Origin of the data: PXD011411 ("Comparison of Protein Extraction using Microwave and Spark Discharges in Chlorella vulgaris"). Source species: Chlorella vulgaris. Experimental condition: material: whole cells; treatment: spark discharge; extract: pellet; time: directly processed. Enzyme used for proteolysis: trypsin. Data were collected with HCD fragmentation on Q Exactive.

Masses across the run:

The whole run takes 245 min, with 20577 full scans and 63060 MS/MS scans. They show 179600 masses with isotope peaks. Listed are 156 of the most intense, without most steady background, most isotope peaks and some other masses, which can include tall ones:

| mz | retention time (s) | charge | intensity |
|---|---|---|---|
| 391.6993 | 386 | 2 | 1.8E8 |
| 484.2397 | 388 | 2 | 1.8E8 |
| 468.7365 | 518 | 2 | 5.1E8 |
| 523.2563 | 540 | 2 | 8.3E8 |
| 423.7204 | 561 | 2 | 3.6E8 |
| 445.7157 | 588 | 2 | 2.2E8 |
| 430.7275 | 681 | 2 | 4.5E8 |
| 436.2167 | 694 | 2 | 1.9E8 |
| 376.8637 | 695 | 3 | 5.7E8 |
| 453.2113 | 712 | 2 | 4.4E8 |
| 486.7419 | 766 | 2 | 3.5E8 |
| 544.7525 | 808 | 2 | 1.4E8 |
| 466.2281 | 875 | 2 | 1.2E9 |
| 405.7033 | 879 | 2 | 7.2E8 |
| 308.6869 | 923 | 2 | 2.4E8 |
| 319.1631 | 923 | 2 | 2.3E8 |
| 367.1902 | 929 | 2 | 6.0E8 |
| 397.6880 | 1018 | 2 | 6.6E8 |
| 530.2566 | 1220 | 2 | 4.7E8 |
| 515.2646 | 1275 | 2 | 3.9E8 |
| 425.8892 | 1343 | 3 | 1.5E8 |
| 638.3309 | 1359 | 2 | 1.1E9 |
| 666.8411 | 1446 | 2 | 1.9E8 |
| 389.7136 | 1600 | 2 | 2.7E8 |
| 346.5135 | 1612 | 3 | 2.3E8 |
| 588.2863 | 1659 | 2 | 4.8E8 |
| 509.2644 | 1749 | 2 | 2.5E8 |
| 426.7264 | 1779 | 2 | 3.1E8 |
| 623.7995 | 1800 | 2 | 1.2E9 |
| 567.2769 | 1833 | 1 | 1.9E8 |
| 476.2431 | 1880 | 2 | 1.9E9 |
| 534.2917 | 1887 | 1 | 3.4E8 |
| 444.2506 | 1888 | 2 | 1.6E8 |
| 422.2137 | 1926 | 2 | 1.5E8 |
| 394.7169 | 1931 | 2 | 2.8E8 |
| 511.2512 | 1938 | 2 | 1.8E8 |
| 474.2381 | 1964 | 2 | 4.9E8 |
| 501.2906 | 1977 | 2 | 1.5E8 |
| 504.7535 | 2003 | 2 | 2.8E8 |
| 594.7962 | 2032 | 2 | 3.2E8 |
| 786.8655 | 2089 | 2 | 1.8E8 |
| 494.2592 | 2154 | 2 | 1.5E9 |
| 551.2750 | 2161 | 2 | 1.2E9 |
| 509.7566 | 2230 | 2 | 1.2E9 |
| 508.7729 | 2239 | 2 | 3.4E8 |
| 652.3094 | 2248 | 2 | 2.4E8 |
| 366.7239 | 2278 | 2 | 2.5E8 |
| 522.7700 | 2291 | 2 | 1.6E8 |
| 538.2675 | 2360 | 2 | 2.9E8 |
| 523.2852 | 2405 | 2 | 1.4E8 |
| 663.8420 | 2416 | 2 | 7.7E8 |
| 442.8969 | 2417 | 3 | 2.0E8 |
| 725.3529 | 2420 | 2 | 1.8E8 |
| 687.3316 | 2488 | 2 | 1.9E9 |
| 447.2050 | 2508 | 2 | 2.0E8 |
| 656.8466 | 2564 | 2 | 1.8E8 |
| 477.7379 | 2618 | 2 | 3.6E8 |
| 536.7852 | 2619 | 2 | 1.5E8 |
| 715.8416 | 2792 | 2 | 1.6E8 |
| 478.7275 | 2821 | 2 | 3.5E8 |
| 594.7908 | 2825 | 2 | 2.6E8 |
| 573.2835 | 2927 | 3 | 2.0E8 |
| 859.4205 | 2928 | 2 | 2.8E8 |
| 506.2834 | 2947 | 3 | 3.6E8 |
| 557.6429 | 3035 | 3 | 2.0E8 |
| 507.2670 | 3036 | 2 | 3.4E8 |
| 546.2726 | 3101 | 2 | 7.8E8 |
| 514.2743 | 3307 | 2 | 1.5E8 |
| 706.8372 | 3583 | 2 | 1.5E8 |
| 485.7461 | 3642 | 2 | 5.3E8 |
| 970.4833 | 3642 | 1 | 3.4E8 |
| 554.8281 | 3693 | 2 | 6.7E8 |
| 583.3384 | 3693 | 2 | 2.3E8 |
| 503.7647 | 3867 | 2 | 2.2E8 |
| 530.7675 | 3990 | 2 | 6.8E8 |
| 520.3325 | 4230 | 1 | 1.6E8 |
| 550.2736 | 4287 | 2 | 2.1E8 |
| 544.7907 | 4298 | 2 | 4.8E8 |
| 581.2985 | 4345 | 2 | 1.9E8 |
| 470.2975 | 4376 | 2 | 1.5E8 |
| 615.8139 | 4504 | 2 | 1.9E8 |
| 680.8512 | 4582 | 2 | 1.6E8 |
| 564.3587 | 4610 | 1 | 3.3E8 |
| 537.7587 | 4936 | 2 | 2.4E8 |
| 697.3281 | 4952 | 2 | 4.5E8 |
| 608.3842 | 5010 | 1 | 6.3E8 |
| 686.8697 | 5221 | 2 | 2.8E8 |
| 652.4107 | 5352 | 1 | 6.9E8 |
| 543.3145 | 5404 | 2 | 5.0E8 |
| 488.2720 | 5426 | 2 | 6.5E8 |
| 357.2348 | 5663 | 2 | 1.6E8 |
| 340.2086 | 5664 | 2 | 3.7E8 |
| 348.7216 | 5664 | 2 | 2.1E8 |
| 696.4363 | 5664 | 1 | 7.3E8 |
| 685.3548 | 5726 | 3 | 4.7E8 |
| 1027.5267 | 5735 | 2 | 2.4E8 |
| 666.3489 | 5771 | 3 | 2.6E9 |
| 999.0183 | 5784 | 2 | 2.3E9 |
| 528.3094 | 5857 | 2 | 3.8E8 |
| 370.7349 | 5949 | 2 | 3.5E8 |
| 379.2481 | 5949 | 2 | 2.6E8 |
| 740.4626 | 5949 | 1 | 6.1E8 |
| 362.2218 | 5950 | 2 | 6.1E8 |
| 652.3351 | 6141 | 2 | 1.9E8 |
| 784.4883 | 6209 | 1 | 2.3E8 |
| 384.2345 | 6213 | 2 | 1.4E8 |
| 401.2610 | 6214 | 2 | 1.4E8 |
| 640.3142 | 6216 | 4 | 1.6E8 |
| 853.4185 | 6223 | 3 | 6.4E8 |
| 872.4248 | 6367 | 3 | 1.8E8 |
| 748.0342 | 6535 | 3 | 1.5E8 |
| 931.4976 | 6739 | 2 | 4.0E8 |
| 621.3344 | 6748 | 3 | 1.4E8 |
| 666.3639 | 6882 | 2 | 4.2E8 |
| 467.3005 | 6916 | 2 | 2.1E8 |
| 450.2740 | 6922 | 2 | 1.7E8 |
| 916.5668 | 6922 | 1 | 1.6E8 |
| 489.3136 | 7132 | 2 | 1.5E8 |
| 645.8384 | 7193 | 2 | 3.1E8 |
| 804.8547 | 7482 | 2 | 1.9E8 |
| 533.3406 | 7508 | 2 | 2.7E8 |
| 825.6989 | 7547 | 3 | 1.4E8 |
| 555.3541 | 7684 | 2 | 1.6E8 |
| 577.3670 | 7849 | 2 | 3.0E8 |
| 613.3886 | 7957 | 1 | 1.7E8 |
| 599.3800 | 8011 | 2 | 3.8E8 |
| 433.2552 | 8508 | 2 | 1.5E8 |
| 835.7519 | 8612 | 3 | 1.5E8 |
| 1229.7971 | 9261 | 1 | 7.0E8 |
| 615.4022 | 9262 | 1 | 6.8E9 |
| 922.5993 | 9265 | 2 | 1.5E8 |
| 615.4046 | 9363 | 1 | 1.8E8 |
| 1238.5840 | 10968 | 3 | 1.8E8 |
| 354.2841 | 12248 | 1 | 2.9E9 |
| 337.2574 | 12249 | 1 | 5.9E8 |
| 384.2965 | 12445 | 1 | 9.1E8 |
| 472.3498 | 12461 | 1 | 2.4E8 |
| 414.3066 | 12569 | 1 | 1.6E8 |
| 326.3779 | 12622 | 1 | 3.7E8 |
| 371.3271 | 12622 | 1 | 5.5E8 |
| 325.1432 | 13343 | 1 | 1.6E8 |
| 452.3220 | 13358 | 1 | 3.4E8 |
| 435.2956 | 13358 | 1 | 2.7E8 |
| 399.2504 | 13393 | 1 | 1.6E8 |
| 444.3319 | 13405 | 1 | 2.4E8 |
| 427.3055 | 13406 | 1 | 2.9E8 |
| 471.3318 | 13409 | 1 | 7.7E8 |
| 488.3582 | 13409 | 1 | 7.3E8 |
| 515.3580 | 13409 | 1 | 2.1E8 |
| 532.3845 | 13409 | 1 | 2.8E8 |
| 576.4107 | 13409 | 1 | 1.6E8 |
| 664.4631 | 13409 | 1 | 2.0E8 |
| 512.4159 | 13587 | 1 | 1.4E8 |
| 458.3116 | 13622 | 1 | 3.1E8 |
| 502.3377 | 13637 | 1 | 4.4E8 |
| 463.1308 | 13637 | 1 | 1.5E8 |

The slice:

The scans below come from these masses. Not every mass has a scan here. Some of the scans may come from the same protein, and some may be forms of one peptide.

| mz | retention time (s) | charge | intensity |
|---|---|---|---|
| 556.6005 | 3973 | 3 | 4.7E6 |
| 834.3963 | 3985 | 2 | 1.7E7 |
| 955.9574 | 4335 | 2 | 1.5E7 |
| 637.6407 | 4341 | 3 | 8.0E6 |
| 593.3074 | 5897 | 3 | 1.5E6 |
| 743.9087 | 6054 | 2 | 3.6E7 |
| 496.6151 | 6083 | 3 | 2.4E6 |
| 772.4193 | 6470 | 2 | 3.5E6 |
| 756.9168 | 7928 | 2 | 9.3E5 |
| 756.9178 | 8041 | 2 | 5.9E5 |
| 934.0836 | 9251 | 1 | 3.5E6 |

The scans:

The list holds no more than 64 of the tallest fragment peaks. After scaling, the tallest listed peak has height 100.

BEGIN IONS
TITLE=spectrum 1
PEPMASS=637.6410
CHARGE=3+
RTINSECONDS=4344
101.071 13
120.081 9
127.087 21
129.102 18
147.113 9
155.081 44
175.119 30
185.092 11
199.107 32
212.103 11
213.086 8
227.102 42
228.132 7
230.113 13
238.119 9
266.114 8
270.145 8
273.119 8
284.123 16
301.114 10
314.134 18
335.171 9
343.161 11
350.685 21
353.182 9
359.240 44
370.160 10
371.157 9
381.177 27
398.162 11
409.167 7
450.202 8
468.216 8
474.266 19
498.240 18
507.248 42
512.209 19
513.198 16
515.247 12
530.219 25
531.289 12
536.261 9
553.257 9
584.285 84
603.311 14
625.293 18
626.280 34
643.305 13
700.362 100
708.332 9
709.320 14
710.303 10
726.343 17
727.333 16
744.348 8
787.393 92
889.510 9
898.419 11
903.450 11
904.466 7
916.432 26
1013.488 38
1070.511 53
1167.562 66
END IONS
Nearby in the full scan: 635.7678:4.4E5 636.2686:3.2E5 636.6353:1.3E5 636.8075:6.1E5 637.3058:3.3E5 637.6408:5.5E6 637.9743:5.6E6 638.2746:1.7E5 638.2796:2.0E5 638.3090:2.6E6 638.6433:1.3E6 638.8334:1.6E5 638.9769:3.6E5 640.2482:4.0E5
Assignment: QTADNLTPGPESPEDAIR (secure)
Marked peaks: 175.119 y1 | 359.240 y3 | 474.266 y4 | 603.311 y5 | 700.362 y6 | 350.685 y6 2+ | 787.393 y7 | 916.432 y8 | 1013.488 y9 | 507.248 y9 2+ | 1070.511 y10 | 1167.562 y11 | 584.285 y11 2+ | 230.113 b2 | 530.219 b5 | 643.305 b6 | 744.348 b7 | 898.419 b9 | 498.240 y9-H2O 2+ | 212.103 b2-H2O | 213.086 b2-NH3 | 284.123 b3-NH3 | 512.209 b5-H2O | 513.198 b5-NH3 | 625.293 b6-H2O | 626.280 b6-NH3 | 726.343 b7-H2O | 101.071 a1 | 127.087 int PG-CO | 155.081 int PG | 185.092 int SP | 199.107 int TP | 227.102 int PE | 228.132 int NL | 301.114 int ADN | 314.134 int PES | 343.161 int DNL | 353.182 int TPGP | 371.157 int GPES | 381.177 int PGPE

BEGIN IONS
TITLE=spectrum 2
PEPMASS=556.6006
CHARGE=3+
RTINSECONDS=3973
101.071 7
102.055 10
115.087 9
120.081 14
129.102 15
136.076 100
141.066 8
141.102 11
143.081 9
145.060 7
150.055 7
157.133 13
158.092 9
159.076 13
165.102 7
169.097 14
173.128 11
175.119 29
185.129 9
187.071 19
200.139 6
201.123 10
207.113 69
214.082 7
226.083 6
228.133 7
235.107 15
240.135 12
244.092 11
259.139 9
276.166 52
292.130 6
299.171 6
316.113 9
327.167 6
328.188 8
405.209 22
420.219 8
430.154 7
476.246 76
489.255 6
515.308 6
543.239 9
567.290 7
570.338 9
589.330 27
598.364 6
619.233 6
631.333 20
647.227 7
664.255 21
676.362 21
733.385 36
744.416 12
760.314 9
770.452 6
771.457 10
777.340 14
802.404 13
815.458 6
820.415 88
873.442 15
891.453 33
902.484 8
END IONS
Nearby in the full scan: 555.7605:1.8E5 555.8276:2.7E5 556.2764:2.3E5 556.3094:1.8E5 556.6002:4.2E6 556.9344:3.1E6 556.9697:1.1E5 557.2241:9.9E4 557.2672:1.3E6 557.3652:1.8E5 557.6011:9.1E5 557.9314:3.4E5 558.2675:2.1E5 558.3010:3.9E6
Assignment: AYGEENLASGSLAETR (secure)
Marked peaks: 175.119 y1 | 276.166 y2 | 405.209 y3 | 476.246 y4 | 589.330 y5 | 676.362 y6 | 733.385 y7 | 820.415 y8 | 891.453 y9 | 235.107 b2 | 292.130 b3 | 664.255 b6 | 777.340 b7 | 158.092 y1-NH3 | 259.139 y2-NH3 | 802.404 y8-H2O | 873.442 y9-H2O | 647.227 b6-NH3 | 760.314 b7-NH3 | 207.113 a2 | 141.066 int AS-H2O | 145.060 int SG | 157.133 int LA-CO | 159.076 int AS | 173.128 int SL-CO | 185.129 int LA | 187.071 int GE | 200.139 int NL-CO | 201.123 int SL | 226.083 int EN-H2O | 228.133 int NL | 244.092 int EN | 299.171 int NLA | 316.113 int GEE | 430.154 int GEEN | 102.055 imm(E) | 136.076 imm(Y)

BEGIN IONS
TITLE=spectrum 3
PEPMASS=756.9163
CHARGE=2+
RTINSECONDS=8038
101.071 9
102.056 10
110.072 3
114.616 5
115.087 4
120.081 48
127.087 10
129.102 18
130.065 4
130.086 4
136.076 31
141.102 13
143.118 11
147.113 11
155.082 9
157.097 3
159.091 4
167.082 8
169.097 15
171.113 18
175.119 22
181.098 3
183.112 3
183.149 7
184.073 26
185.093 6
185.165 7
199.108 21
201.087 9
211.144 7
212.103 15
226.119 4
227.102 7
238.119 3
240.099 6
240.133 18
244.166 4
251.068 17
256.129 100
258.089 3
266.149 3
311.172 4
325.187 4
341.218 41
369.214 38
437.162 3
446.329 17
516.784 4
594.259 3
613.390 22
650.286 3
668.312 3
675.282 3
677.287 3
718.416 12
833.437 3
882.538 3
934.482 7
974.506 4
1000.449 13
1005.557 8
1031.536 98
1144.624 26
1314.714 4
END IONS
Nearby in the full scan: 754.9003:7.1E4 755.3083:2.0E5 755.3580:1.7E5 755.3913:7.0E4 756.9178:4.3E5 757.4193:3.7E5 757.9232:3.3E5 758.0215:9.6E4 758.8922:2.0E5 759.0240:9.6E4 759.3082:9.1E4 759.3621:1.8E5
Assignment: (+26.02)-TAGIIPTDTESLLR (probable)
Marked peaks: 175.119 y1 | 718.416 y6 | 833.437 y7 | 934.482 y8 | 1031.536 y9 | 1144.624 y10 | 1314.714 y12 | 199.108 b2 | 256.129 b3 | 369.214 b4 | 181.098 b2-H2O | 238.119 b3-H2O | 171.113 a2 | 341.218 a4 | 183.149 int IP-CO | 211.144 int IP | 102.056 imm(E)

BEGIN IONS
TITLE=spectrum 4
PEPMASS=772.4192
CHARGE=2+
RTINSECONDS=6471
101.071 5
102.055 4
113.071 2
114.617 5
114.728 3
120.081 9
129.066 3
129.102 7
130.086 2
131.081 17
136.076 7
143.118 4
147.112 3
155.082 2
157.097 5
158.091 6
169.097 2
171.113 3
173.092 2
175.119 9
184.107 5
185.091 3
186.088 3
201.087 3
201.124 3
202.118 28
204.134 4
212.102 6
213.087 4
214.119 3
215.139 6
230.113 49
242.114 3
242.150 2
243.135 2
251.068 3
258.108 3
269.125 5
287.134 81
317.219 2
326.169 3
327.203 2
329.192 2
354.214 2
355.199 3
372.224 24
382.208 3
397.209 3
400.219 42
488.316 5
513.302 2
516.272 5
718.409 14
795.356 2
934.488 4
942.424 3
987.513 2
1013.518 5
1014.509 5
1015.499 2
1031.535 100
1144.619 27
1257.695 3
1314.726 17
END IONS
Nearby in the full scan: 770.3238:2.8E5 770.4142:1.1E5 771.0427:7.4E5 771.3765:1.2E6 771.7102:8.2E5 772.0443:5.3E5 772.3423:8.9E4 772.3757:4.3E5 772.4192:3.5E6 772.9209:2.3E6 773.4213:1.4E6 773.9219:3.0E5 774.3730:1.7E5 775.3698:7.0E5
Against scan 3, the neutral mass is about 31.01 Da heavier. Shared peaks include that scan's y1, y6, y8, y9, y10 and y12. Moved by the same mass: that scan's b2 to 230.113, b3 to 287.134, b4 to 400.219.
Assignment: (+57.02)-TAGIIPTDTESLLR (uncertain)
Marked peaks: 175.119 y1 | 488.316 y4 | 718.409 y6 | 934.488 y8 | 1031.535 y9 | 516.272 y9 2+ | 1144.619 y10 | 1257.695 y11 | 1314.726 y12 | 230.113 b2 | 287.134 b3 | 400.219 b4 | 513.302 b5 | 158.091 y1-NH3 | 1013.518 y9-H2O | 1014.509 y9-NH3 | 212.102 b2-H2O | 269.125 b3-H2O | 382.208 b4-H2O | 131.081 a1 | 202.118 a2 | 372.224 a4 | 101.071 int AG-CO | 129.066 int AG | 143.118 int GI-CO | 171.113 int GI | 201.124 int SL | 242.150 int AGI | 102.055 imm(E)

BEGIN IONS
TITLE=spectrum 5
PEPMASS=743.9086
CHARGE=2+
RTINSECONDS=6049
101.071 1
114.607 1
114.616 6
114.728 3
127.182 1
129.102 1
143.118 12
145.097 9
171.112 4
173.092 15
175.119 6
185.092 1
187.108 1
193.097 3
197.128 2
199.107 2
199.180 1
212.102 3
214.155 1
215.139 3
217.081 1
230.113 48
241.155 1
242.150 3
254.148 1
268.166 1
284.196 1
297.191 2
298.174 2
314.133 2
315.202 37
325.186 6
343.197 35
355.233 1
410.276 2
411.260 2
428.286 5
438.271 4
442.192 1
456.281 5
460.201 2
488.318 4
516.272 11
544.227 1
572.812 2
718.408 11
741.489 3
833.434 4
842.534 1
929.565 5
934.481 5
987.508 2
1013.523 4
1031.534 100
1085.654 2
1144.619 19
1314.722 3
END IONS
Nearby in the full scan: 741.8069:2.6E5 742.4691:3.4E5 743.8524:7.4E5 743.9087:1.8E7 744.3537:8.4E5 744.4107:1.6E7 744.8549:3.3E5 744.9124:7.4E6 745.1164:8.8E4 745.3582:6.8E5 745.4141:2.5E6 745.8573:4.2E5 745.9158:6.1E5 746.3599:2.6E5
Compared with scan 3, the neutral mass is about 26.02 Da lighter. The peaks in common include scan 3's y1, y6, y7, y8, y9, y10 and y12. Shifted by that mass: scan 3's b2 to 173.092, b3 to 230.113, b4 to 343.197.
Assignment: TAGIIPTDTESLLR (secure)
Marked peaks: 175.119 y1 | 488.318 y4 | 718.408 y6 | 833.434 y7 | 934.481 y8 | 1031.534 y9 | 516.272 y9 2+ | 1144.619 y10 | 572.812 y10 2+ | 1314.722 y12 | 173.092 b2 | 230.113 b3 | 343.197 b4 | 456.281 b5 | 1013.523 y9-H2O | 212.102 b3-H2O | 325.186 b4-H2O | 438.271 b5-H2O | 145.097 a2 | 315.202 a4 | 428.286 a5 | 143.118 int GI-CO | 171.112 int GI | 199.107 int PT | 217.081 int TD | 242.150 int AGI | 284.196 int GII | 314.133 int PTD | 355.233 int AGII | 544.227 int PTDTE

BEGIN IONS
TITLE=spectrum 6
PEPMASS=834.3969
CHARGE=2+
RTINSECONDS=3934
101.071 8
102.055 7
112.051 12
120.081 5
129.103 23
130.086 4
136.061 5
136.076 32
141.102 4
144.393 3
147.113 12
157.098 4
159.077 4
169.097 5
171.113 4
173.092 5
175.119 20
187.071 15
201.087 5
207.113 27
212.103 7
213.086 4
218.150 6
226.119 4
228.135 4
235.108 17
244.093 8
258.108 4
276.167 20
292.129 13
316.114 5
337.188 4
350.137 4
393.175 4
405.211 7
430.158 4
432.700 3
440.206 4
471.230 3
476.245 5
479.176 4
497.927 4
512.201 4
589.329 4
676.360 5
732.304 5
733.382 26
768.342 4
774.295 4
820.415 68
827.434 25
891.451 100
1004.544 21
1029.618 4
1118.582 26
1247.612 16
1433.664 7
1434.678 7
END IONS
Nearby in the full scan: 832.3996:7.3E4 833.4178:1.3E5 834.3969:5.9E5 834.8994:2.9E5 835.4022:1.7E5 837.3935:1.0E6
The same neutral mass as scan 2, at another charge. The peaks in common include that scan's y2, y3, y4, y5, y6, y7, y8 and y9.
Assignment: AYGEENLASGSLAETR (secure)
Marked peaks: 175.119 y1 | 276.167 y2 | 405.211 y3 | 476.245 y4 | 589.329 y5 | 676.360 y6 | 733.382 y7 | 820.415 y8 | 891.451 y9 | 1004.544 y10 | 1118.582 y11 | 1247.612 y12 | 1433.664 y14 | 235.108 b2 | 292.129 b3 | 207.113 a2 | 159.077 int AS | 173.092 int AE-CO | 187.071 int GE | 201.087 int AE | 228.135 int NL | 244.093 int EN | 316.114 int GEE | 350.137 int YGE | 430.158 int GEEN | 479.176 int YGEE | 102.055 imm(E) | 136.076 imm(Y) | 1434.678 y14 M+1

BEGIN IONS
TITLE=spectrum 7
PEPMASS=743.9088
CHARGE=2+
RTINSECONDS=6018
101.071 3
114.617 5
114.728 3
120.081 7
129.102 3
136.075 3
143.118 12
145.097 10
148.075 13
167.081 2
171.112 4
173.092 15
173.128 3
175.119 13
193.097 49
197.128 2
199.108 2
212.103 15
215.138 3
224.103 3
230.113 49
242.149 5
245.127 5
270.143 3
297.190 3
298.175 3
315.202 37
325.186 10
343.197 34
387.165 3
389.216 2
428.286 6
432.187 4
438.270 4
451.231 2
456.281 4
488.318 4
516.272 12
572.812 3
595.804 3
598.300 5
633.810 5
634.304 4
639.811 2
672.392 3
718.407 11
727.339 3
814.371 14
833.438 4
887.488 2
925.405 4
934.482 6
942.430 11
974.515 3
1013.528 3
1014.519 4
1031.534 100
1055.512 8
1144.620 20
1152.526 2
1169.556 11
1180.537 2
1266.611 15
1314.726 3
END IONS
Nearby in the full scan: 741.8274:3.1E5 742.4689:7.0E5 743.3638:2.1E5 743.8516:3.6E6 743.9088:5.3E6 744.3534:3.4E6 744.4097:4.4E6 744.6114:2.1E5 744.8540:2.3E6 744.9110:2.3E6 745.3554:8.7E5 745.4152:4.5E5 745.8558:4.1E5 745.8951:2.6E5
The same precursor as scan 5. Shared peaks include that scan's y6, y7, y8, y9, y9 2+, y10, y10 2+ and y12.
Assignment: TAGIIPTDTESLLR (secure)
Marked peaks: 175.119 y1 | 488.318 y4 | 718.407 y6 | 833.438 y7 | 934.482 y8 | 1031.534 y9 | 516.272 y9 2+ | 1144.620 y10 | 572.812 y10 2+ | 1314.726 y12 | 173.092 b2 | 230.113 b3 | 343.197 b4 | 456.281 b5 | 1013.528 y9-H2O | 212.103 b3-H2O | 325.186 b4-H2O | 438.270 b5-H2O | 145.097 a2 | 315.202 a4 | 428.286 a5 | 143.118 int GI-CO | 171.112 int GI | 199.108 int PT | 242.149 int AGI

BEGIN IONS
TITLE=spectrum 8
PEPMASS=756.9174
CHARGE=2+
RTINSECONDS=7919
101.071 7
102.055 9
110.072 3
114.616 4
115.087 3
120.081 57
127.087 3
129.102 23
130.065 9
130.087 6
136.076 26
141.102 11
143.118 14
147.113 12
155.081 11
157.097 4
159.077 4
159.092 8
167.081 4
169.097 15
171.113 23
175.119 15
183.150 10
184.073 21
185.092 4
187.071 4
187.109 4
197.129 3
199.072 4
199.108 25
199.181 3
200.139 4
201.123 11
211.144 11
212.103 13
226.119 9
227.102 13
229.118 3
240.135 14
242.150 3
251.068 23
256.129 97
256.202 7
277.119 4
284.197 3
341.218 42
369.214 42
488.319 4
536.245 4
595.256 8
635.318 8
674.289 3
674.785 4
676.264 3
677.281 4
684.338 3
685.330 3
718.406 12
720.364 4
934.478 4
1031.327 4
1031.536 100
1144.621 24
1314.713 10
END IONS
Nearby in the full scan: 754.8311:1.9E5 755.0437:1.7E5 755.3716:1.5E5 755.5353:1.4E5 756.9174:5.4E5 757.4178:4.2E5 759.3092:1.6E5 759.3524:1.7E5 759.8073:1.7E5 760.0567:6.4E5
The same precursor as scan 3, but 2 min earlier. Shared peaks include that scan's b3, b4, y1, y6, y8, y9, y10 and y12.
Assignment: (+26.02)-TAGIIPTDTESLLR (probable)
Marked peaks: 175.119 y1 | 488.319 y4 | 718.406 y6 | 934.478 y8 | 1031.536 y9 | 1144.621 y10 | 1314.713 y12 | 199.108 b2 | 256.129 b3 | 369.214 b4 | 171.113 a2 | 341.218 a4 | 183.150 int IP-CO | 201.123 int SL | 211.144 int IP | 242.150 int AGI | 284.197 int GII | 102.055 imm(E)

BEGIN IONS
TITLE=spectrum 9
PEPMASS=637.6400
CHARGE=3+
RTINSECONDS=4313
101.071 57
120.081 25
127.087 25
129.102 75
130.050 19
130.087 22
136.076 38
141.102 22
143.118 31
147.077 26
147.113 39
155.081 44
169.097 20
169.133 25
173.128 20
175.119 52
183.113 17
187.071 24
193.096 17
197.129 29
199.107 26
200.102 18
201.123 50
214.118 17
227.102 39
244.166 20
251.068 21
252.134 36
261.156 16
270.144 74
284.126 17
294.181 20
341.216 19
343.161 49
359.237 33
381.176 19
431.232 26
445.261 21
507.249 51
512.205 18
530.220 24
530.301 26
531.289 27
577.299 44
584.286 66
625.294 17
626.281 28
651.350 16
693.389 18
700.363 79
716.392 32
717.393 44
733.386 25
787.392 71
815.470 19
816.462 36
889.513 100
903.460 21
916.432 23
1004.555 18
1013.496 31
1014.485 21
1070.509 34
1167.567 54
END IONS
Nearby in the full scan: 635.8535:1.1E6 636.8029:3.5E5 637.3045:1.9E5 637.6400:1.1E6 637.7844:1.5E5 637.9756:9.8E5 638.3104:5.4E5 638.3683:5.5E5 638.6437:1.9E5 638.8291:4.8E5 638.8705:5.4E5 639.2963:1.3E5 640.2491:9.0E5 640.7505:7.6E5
Same precursor as scan 1. The peaks in common include that scan's y6, y7, y8, y9, y9 2+, y10, y11 and y11 2+.
Assignment: QTADNLTPGPESPEDAIR (secure)
Marked peaks: 175.119 y1 | 359.237 y3 | 700.363 y6 | 787.392 y7 | 916.432 y8 | 1013.496 y9 | 507.249 y9 2+ | 1070.509 y10 | 1167.567 y11 | 584.286 y11 2+ | 530.220 b5 | 284.126 b3-NH3 | 512.205 b5-H2O | 625.294 b6-H2O | 626.281 b6-NH3 | 101.071 a1 | 252.134 int PGP | 343.161 int DNL | 381.176 int PGPE

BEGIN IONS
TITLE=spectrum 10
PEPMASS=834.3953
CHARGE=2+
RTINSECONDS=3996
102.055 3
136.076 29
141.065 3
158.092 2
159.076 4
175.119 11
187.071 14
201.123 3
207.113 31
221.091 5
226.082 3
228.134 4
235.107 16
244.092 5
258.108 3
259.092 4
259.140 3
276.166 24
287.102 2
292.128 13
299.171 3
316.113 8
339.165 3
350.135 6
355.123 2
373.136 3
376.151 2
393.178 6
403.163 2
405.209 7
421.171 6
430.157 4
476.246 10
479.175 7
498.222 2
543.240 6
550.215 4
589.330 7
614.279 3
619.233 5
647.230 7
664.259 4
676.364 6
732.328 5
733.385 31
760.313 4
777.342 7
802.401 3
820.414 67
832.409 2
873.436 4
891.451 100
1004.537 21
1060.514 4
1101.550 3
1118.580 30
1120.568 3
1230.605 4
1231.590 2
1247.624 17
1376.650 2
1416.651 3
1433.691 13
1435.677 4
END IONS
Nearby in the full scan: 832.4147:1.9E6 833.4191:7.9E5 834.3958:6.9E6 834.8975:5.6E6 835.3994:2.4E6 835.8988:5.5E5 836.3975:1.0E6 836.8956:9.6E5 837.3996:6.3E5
Same precursor as scan 6. Recurring here: that scan's y6, y7, y8, y9, y10, y11, y12 and y14.
Assignment: AYGEENLASGSLAETR (secure)
Marked peaks: 175.119 y1 | 276.166 y2 | 405.209 y3 | 476.246 y4 | 589.330 y5 | 676.364 y6 | 733.385 y7 | 820.414 y8 | 891.451 y9 | 1004.537 y10 | 1118.580 y11 | 1247.624 y12 | 1433.691 y14 | 235.107 b2 | 292.128 b3 | 421.171 b4 | 550.215 b5 | 664.259 b6 | 777.342 b7 | 158.092 y1-NH3 | 259.140 y2-NH3 | 802.401 y8-H2O | 873.436 y9-H2O | 1101.550 y11-NH3 | 1230.605 y12-NH3 | 1416.651 y14-NH3 | 403.163 b4-H2O | 647.230 b6-NH3 | 760.313 b7-NH3 | 207.113 a2 | 393.178 a4 | 141.065 int AS-H2O | 159.076 int AS | 187.071 int GE | 201.123 int SL | 221.091 int YG | 226.082 int EN-H2O | 228.134 int NL | 244.092 int EN | 259.092 int EE | 299.171 int NLA | 316.113 int GEE | 350.135 int YGE | 355.123 int EEN-H2O | 373.136 int EEN | 430.157 int GEEN | 479.175 int YGEE | 102.055 imm(E) | 136.076 imm(Y)

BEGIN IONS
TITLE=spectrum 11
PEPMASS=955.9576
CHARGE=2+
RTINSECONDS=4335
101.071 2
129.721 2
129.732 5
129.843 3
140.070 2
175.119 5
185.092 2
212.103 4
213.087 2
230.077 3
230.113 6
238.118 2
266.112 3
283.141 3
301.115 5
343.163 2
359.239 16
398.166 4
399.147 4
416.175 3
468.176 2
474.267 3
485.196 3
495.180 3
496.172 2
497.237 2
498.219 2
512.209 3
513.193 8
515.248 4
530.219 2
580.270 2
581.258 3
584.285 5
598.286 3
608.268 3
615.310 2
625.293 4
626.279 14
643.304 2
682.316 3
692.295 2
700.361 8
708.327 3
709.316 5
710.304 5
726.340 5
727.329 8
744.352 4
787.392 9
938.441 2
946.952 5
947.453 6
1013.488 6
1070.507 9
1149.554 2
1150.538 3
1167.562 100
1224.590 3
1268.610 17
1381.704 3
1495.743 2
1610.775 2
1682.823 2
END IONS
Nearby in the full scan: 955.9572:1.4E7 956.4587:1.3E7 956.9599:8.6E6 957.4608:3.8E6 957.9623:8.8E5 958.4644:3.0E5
Same neutral mass as scan 1, at another charge and at about the same time. Recurring here: scan 1's y3, y4, y6, y7, y9, y10, y11 and y11 2+.
Assignment: QTADNLTPGPESPEDAIR (secure)
Marked peaks: 175.119 y1 | 359.239 y3 | 474.267 y4 | 700.361 y6 | 787.392 y7 | 1013.488 y9 | 1070.507 y10 | 1167.562 y11 | 584.285 y11 2+ | 1268.610 y12 | 1381.704 y13 | 1495.743 y14 | 1610.775 y15 | 230.113 b2 | 416.175 b4 | 530.219 b5 | 643.304 b6 | 744.352 b7 | 1149.554 y11-H2O | 1150.538 y11-NH3 | 212.103 b2-H2O | 213.087 b2-NH3 | 283.141 b3-H2O | 398.166 b4-H2O | 399.147 b4-NH3 | 512.209 b5-H2O | 513.193 b5-NH3 | 625.293 b6-H2O | 626.279 b6-NH3 | 726.340 b7-H2O | 727.329 b7-NH3 | 101.071 a1 | 615.310 a6 | 946.952 prec-H2O 2+ | 185.092 int SP | 230.077 int DN | 301.115 int ADN | 343.163 int DNL | 947.453 prec-H2O 2+ M+1

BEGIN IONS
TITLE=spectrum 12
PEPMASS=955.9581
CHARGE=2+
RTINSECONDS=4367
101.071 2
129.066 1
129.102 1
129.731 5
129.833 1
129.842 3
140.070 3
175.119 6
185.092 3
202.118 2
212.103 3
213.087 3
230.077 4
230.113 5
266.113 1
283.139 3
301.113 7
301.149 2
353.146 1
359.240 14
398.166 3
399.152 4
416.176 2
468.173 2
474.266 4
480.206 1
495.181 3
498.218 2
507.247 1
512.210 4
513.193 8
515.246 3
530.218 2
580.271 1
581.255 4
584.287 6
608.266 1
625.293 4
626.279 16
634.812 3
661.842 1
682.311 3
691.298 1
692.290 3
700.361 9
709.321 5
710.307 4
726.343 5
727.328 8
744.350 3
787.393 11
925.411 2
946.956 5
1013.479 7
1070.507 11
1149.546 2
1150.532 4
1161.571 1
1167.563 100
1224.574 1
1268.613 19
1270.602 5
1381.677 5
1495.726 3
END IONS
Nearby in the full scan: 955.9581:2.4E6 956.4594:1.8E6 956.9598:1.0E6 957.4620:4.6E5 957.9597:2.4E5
The same neutral mass as scan 1, at another charge and at about the same time. Shared peaks include scan 1's y4, y6, y7, y9, y9 2+, y10, y11 and y11 2+.
Assignment: QTADNLTPGPESPEDAIR (secure)
Marked peaks: 175.119 y1 | 359.240 y3 | 474.266 y4 | 700.361 y6 | 787.393 y7 | 1013.479 y9 | 507.247 y9 2+ | 1070.507 y10 | 1167.563 y11 | 584.287 y11 2+ | 1268.613 y12 | 634.812 y12 2+ | 1381.677 y13 | 1495.726 y14 | 230.113 b2 | 301.149 b3 | 416.176 b4 | 530.218 b5 | 744.350 b7 | 1149.546 y11-H2O | 1150.532 y11-NH3 | 212.103 b2-H2O | 213.087 b2-NH3 | 283.139 b3-H2O | 398.166 b4-H2O | 399.152 b4-NH3 | 512.210 b5-H2O | 513.193 b5-NH3 | 625.293 b6-H2O | 626.279 b6-NH3 | 726.343 b7-H2O | 727.328 b7-NH3 | 101.071 a1 | 202.118 a2 | 946.956 prec-H2O 2+ | 185.092 int SP | 230.077 int DN | 301.113 int ADN

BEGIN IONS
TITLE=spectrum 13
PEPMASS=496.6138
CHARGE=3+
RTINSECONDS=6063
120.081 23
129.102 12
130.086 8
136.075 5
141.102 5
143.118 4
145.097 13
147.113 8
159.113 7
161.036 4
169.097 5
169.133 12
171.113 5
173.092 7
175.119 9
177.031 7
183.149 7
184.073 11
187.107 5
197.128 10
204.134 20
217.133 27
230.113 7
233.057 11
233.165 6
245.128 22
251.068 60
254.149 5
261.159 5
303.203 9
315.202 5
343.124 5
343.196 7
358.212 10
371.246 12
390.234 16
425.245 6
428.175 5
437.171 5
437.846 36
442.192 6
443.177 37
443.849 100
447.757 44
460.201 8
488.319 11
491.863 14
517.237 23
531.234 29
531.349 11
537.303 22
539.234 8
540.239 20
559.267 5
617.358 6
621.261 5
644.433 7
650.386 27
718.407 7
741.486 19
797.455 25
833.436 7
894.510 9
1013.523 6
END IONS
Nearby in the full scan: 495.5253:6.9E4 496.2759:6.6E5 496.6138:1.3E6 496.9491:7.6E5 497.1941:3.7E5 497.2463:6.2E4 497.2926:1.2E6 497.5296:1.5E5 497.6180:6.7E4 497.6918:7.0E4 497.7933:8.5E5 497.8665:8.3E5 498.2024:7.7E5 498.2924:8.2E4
Assignment: TAGIIPTDTESLLR via the M+1 peak (probable)
Marked peaks: 175.119 y1 | 488.319 y4 | 617.358 y5 | 718.407 y6 | 833.436 y7 | 173.092 b2 | 230.113 b3 | 343.196 b4 | 1013.523 y9-H2O | 145.097 a2 | 315.202 a4
Looks chimeric with: VSDTGVSTPLGTLLK, charge 3, m/z 496.62; its peaks: 147.113 y1 | 187.107 b2 | 460.201 b5 | 531.349 y5 | 644.433 y6 | 741.486 y7

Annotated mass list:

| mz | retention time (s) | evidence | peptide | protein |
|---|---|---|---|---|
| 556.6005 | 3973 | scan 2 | AYGEENLASGSLAETR | Uncharacterized protein (A0A9D4YSZ8) |
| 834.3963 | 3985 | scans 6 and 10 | AYGEENLASGSLAETR | Uncharacterized protein (A0A9D4YSZ8) |
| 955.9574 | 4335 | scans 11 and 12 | QTADNLTPGPESPEDAIR | Uncharacterized protein (A0A9D4YSZ8) |
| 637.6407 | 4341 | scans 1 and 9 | QTADNLTPGPESPEDAIR | Uncharacterized protein (A0A9D4YSZ8) |
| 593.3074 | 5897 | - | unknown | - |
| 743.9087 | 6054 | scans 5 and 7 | TAGIIPTDTESLLR | Uncharacterized protein (A0A9D4YSZ8) |
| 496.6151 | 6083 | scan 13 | TAGIIPTDTESLLR via the M+1 peak | Uncharacterized protein (A0A9D4YSZ8) |
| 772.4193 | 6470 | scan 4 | (+57.02)-TAGIIPTDTESLLR (uncertain) | Uncharacterized protein (A0A9D4YSZ8), if the peptide is right |
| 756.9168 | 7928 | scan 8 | (+26.02)-TAGIIPTDTESLLR | Uncharacterized protein (A0A9D4YSZ8) |
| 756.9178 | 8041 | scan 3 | (+26.02)-TAGIIPTDTESLLR | Uncharacterized protein (A0A9D4YSZ8) |
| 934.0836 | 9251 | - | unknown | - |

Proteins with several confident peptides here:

- Scans 1, 2, 3, 5, 6, 7, 8, 9, 10, 11, 12 and 13: 3 peptides of Uncharacterized protein (D9Q98_008180, A0A9D4YSZ8). These scans cover residues 655-686 and 707-722 of its 764 residues. Scan 4 may belong here too.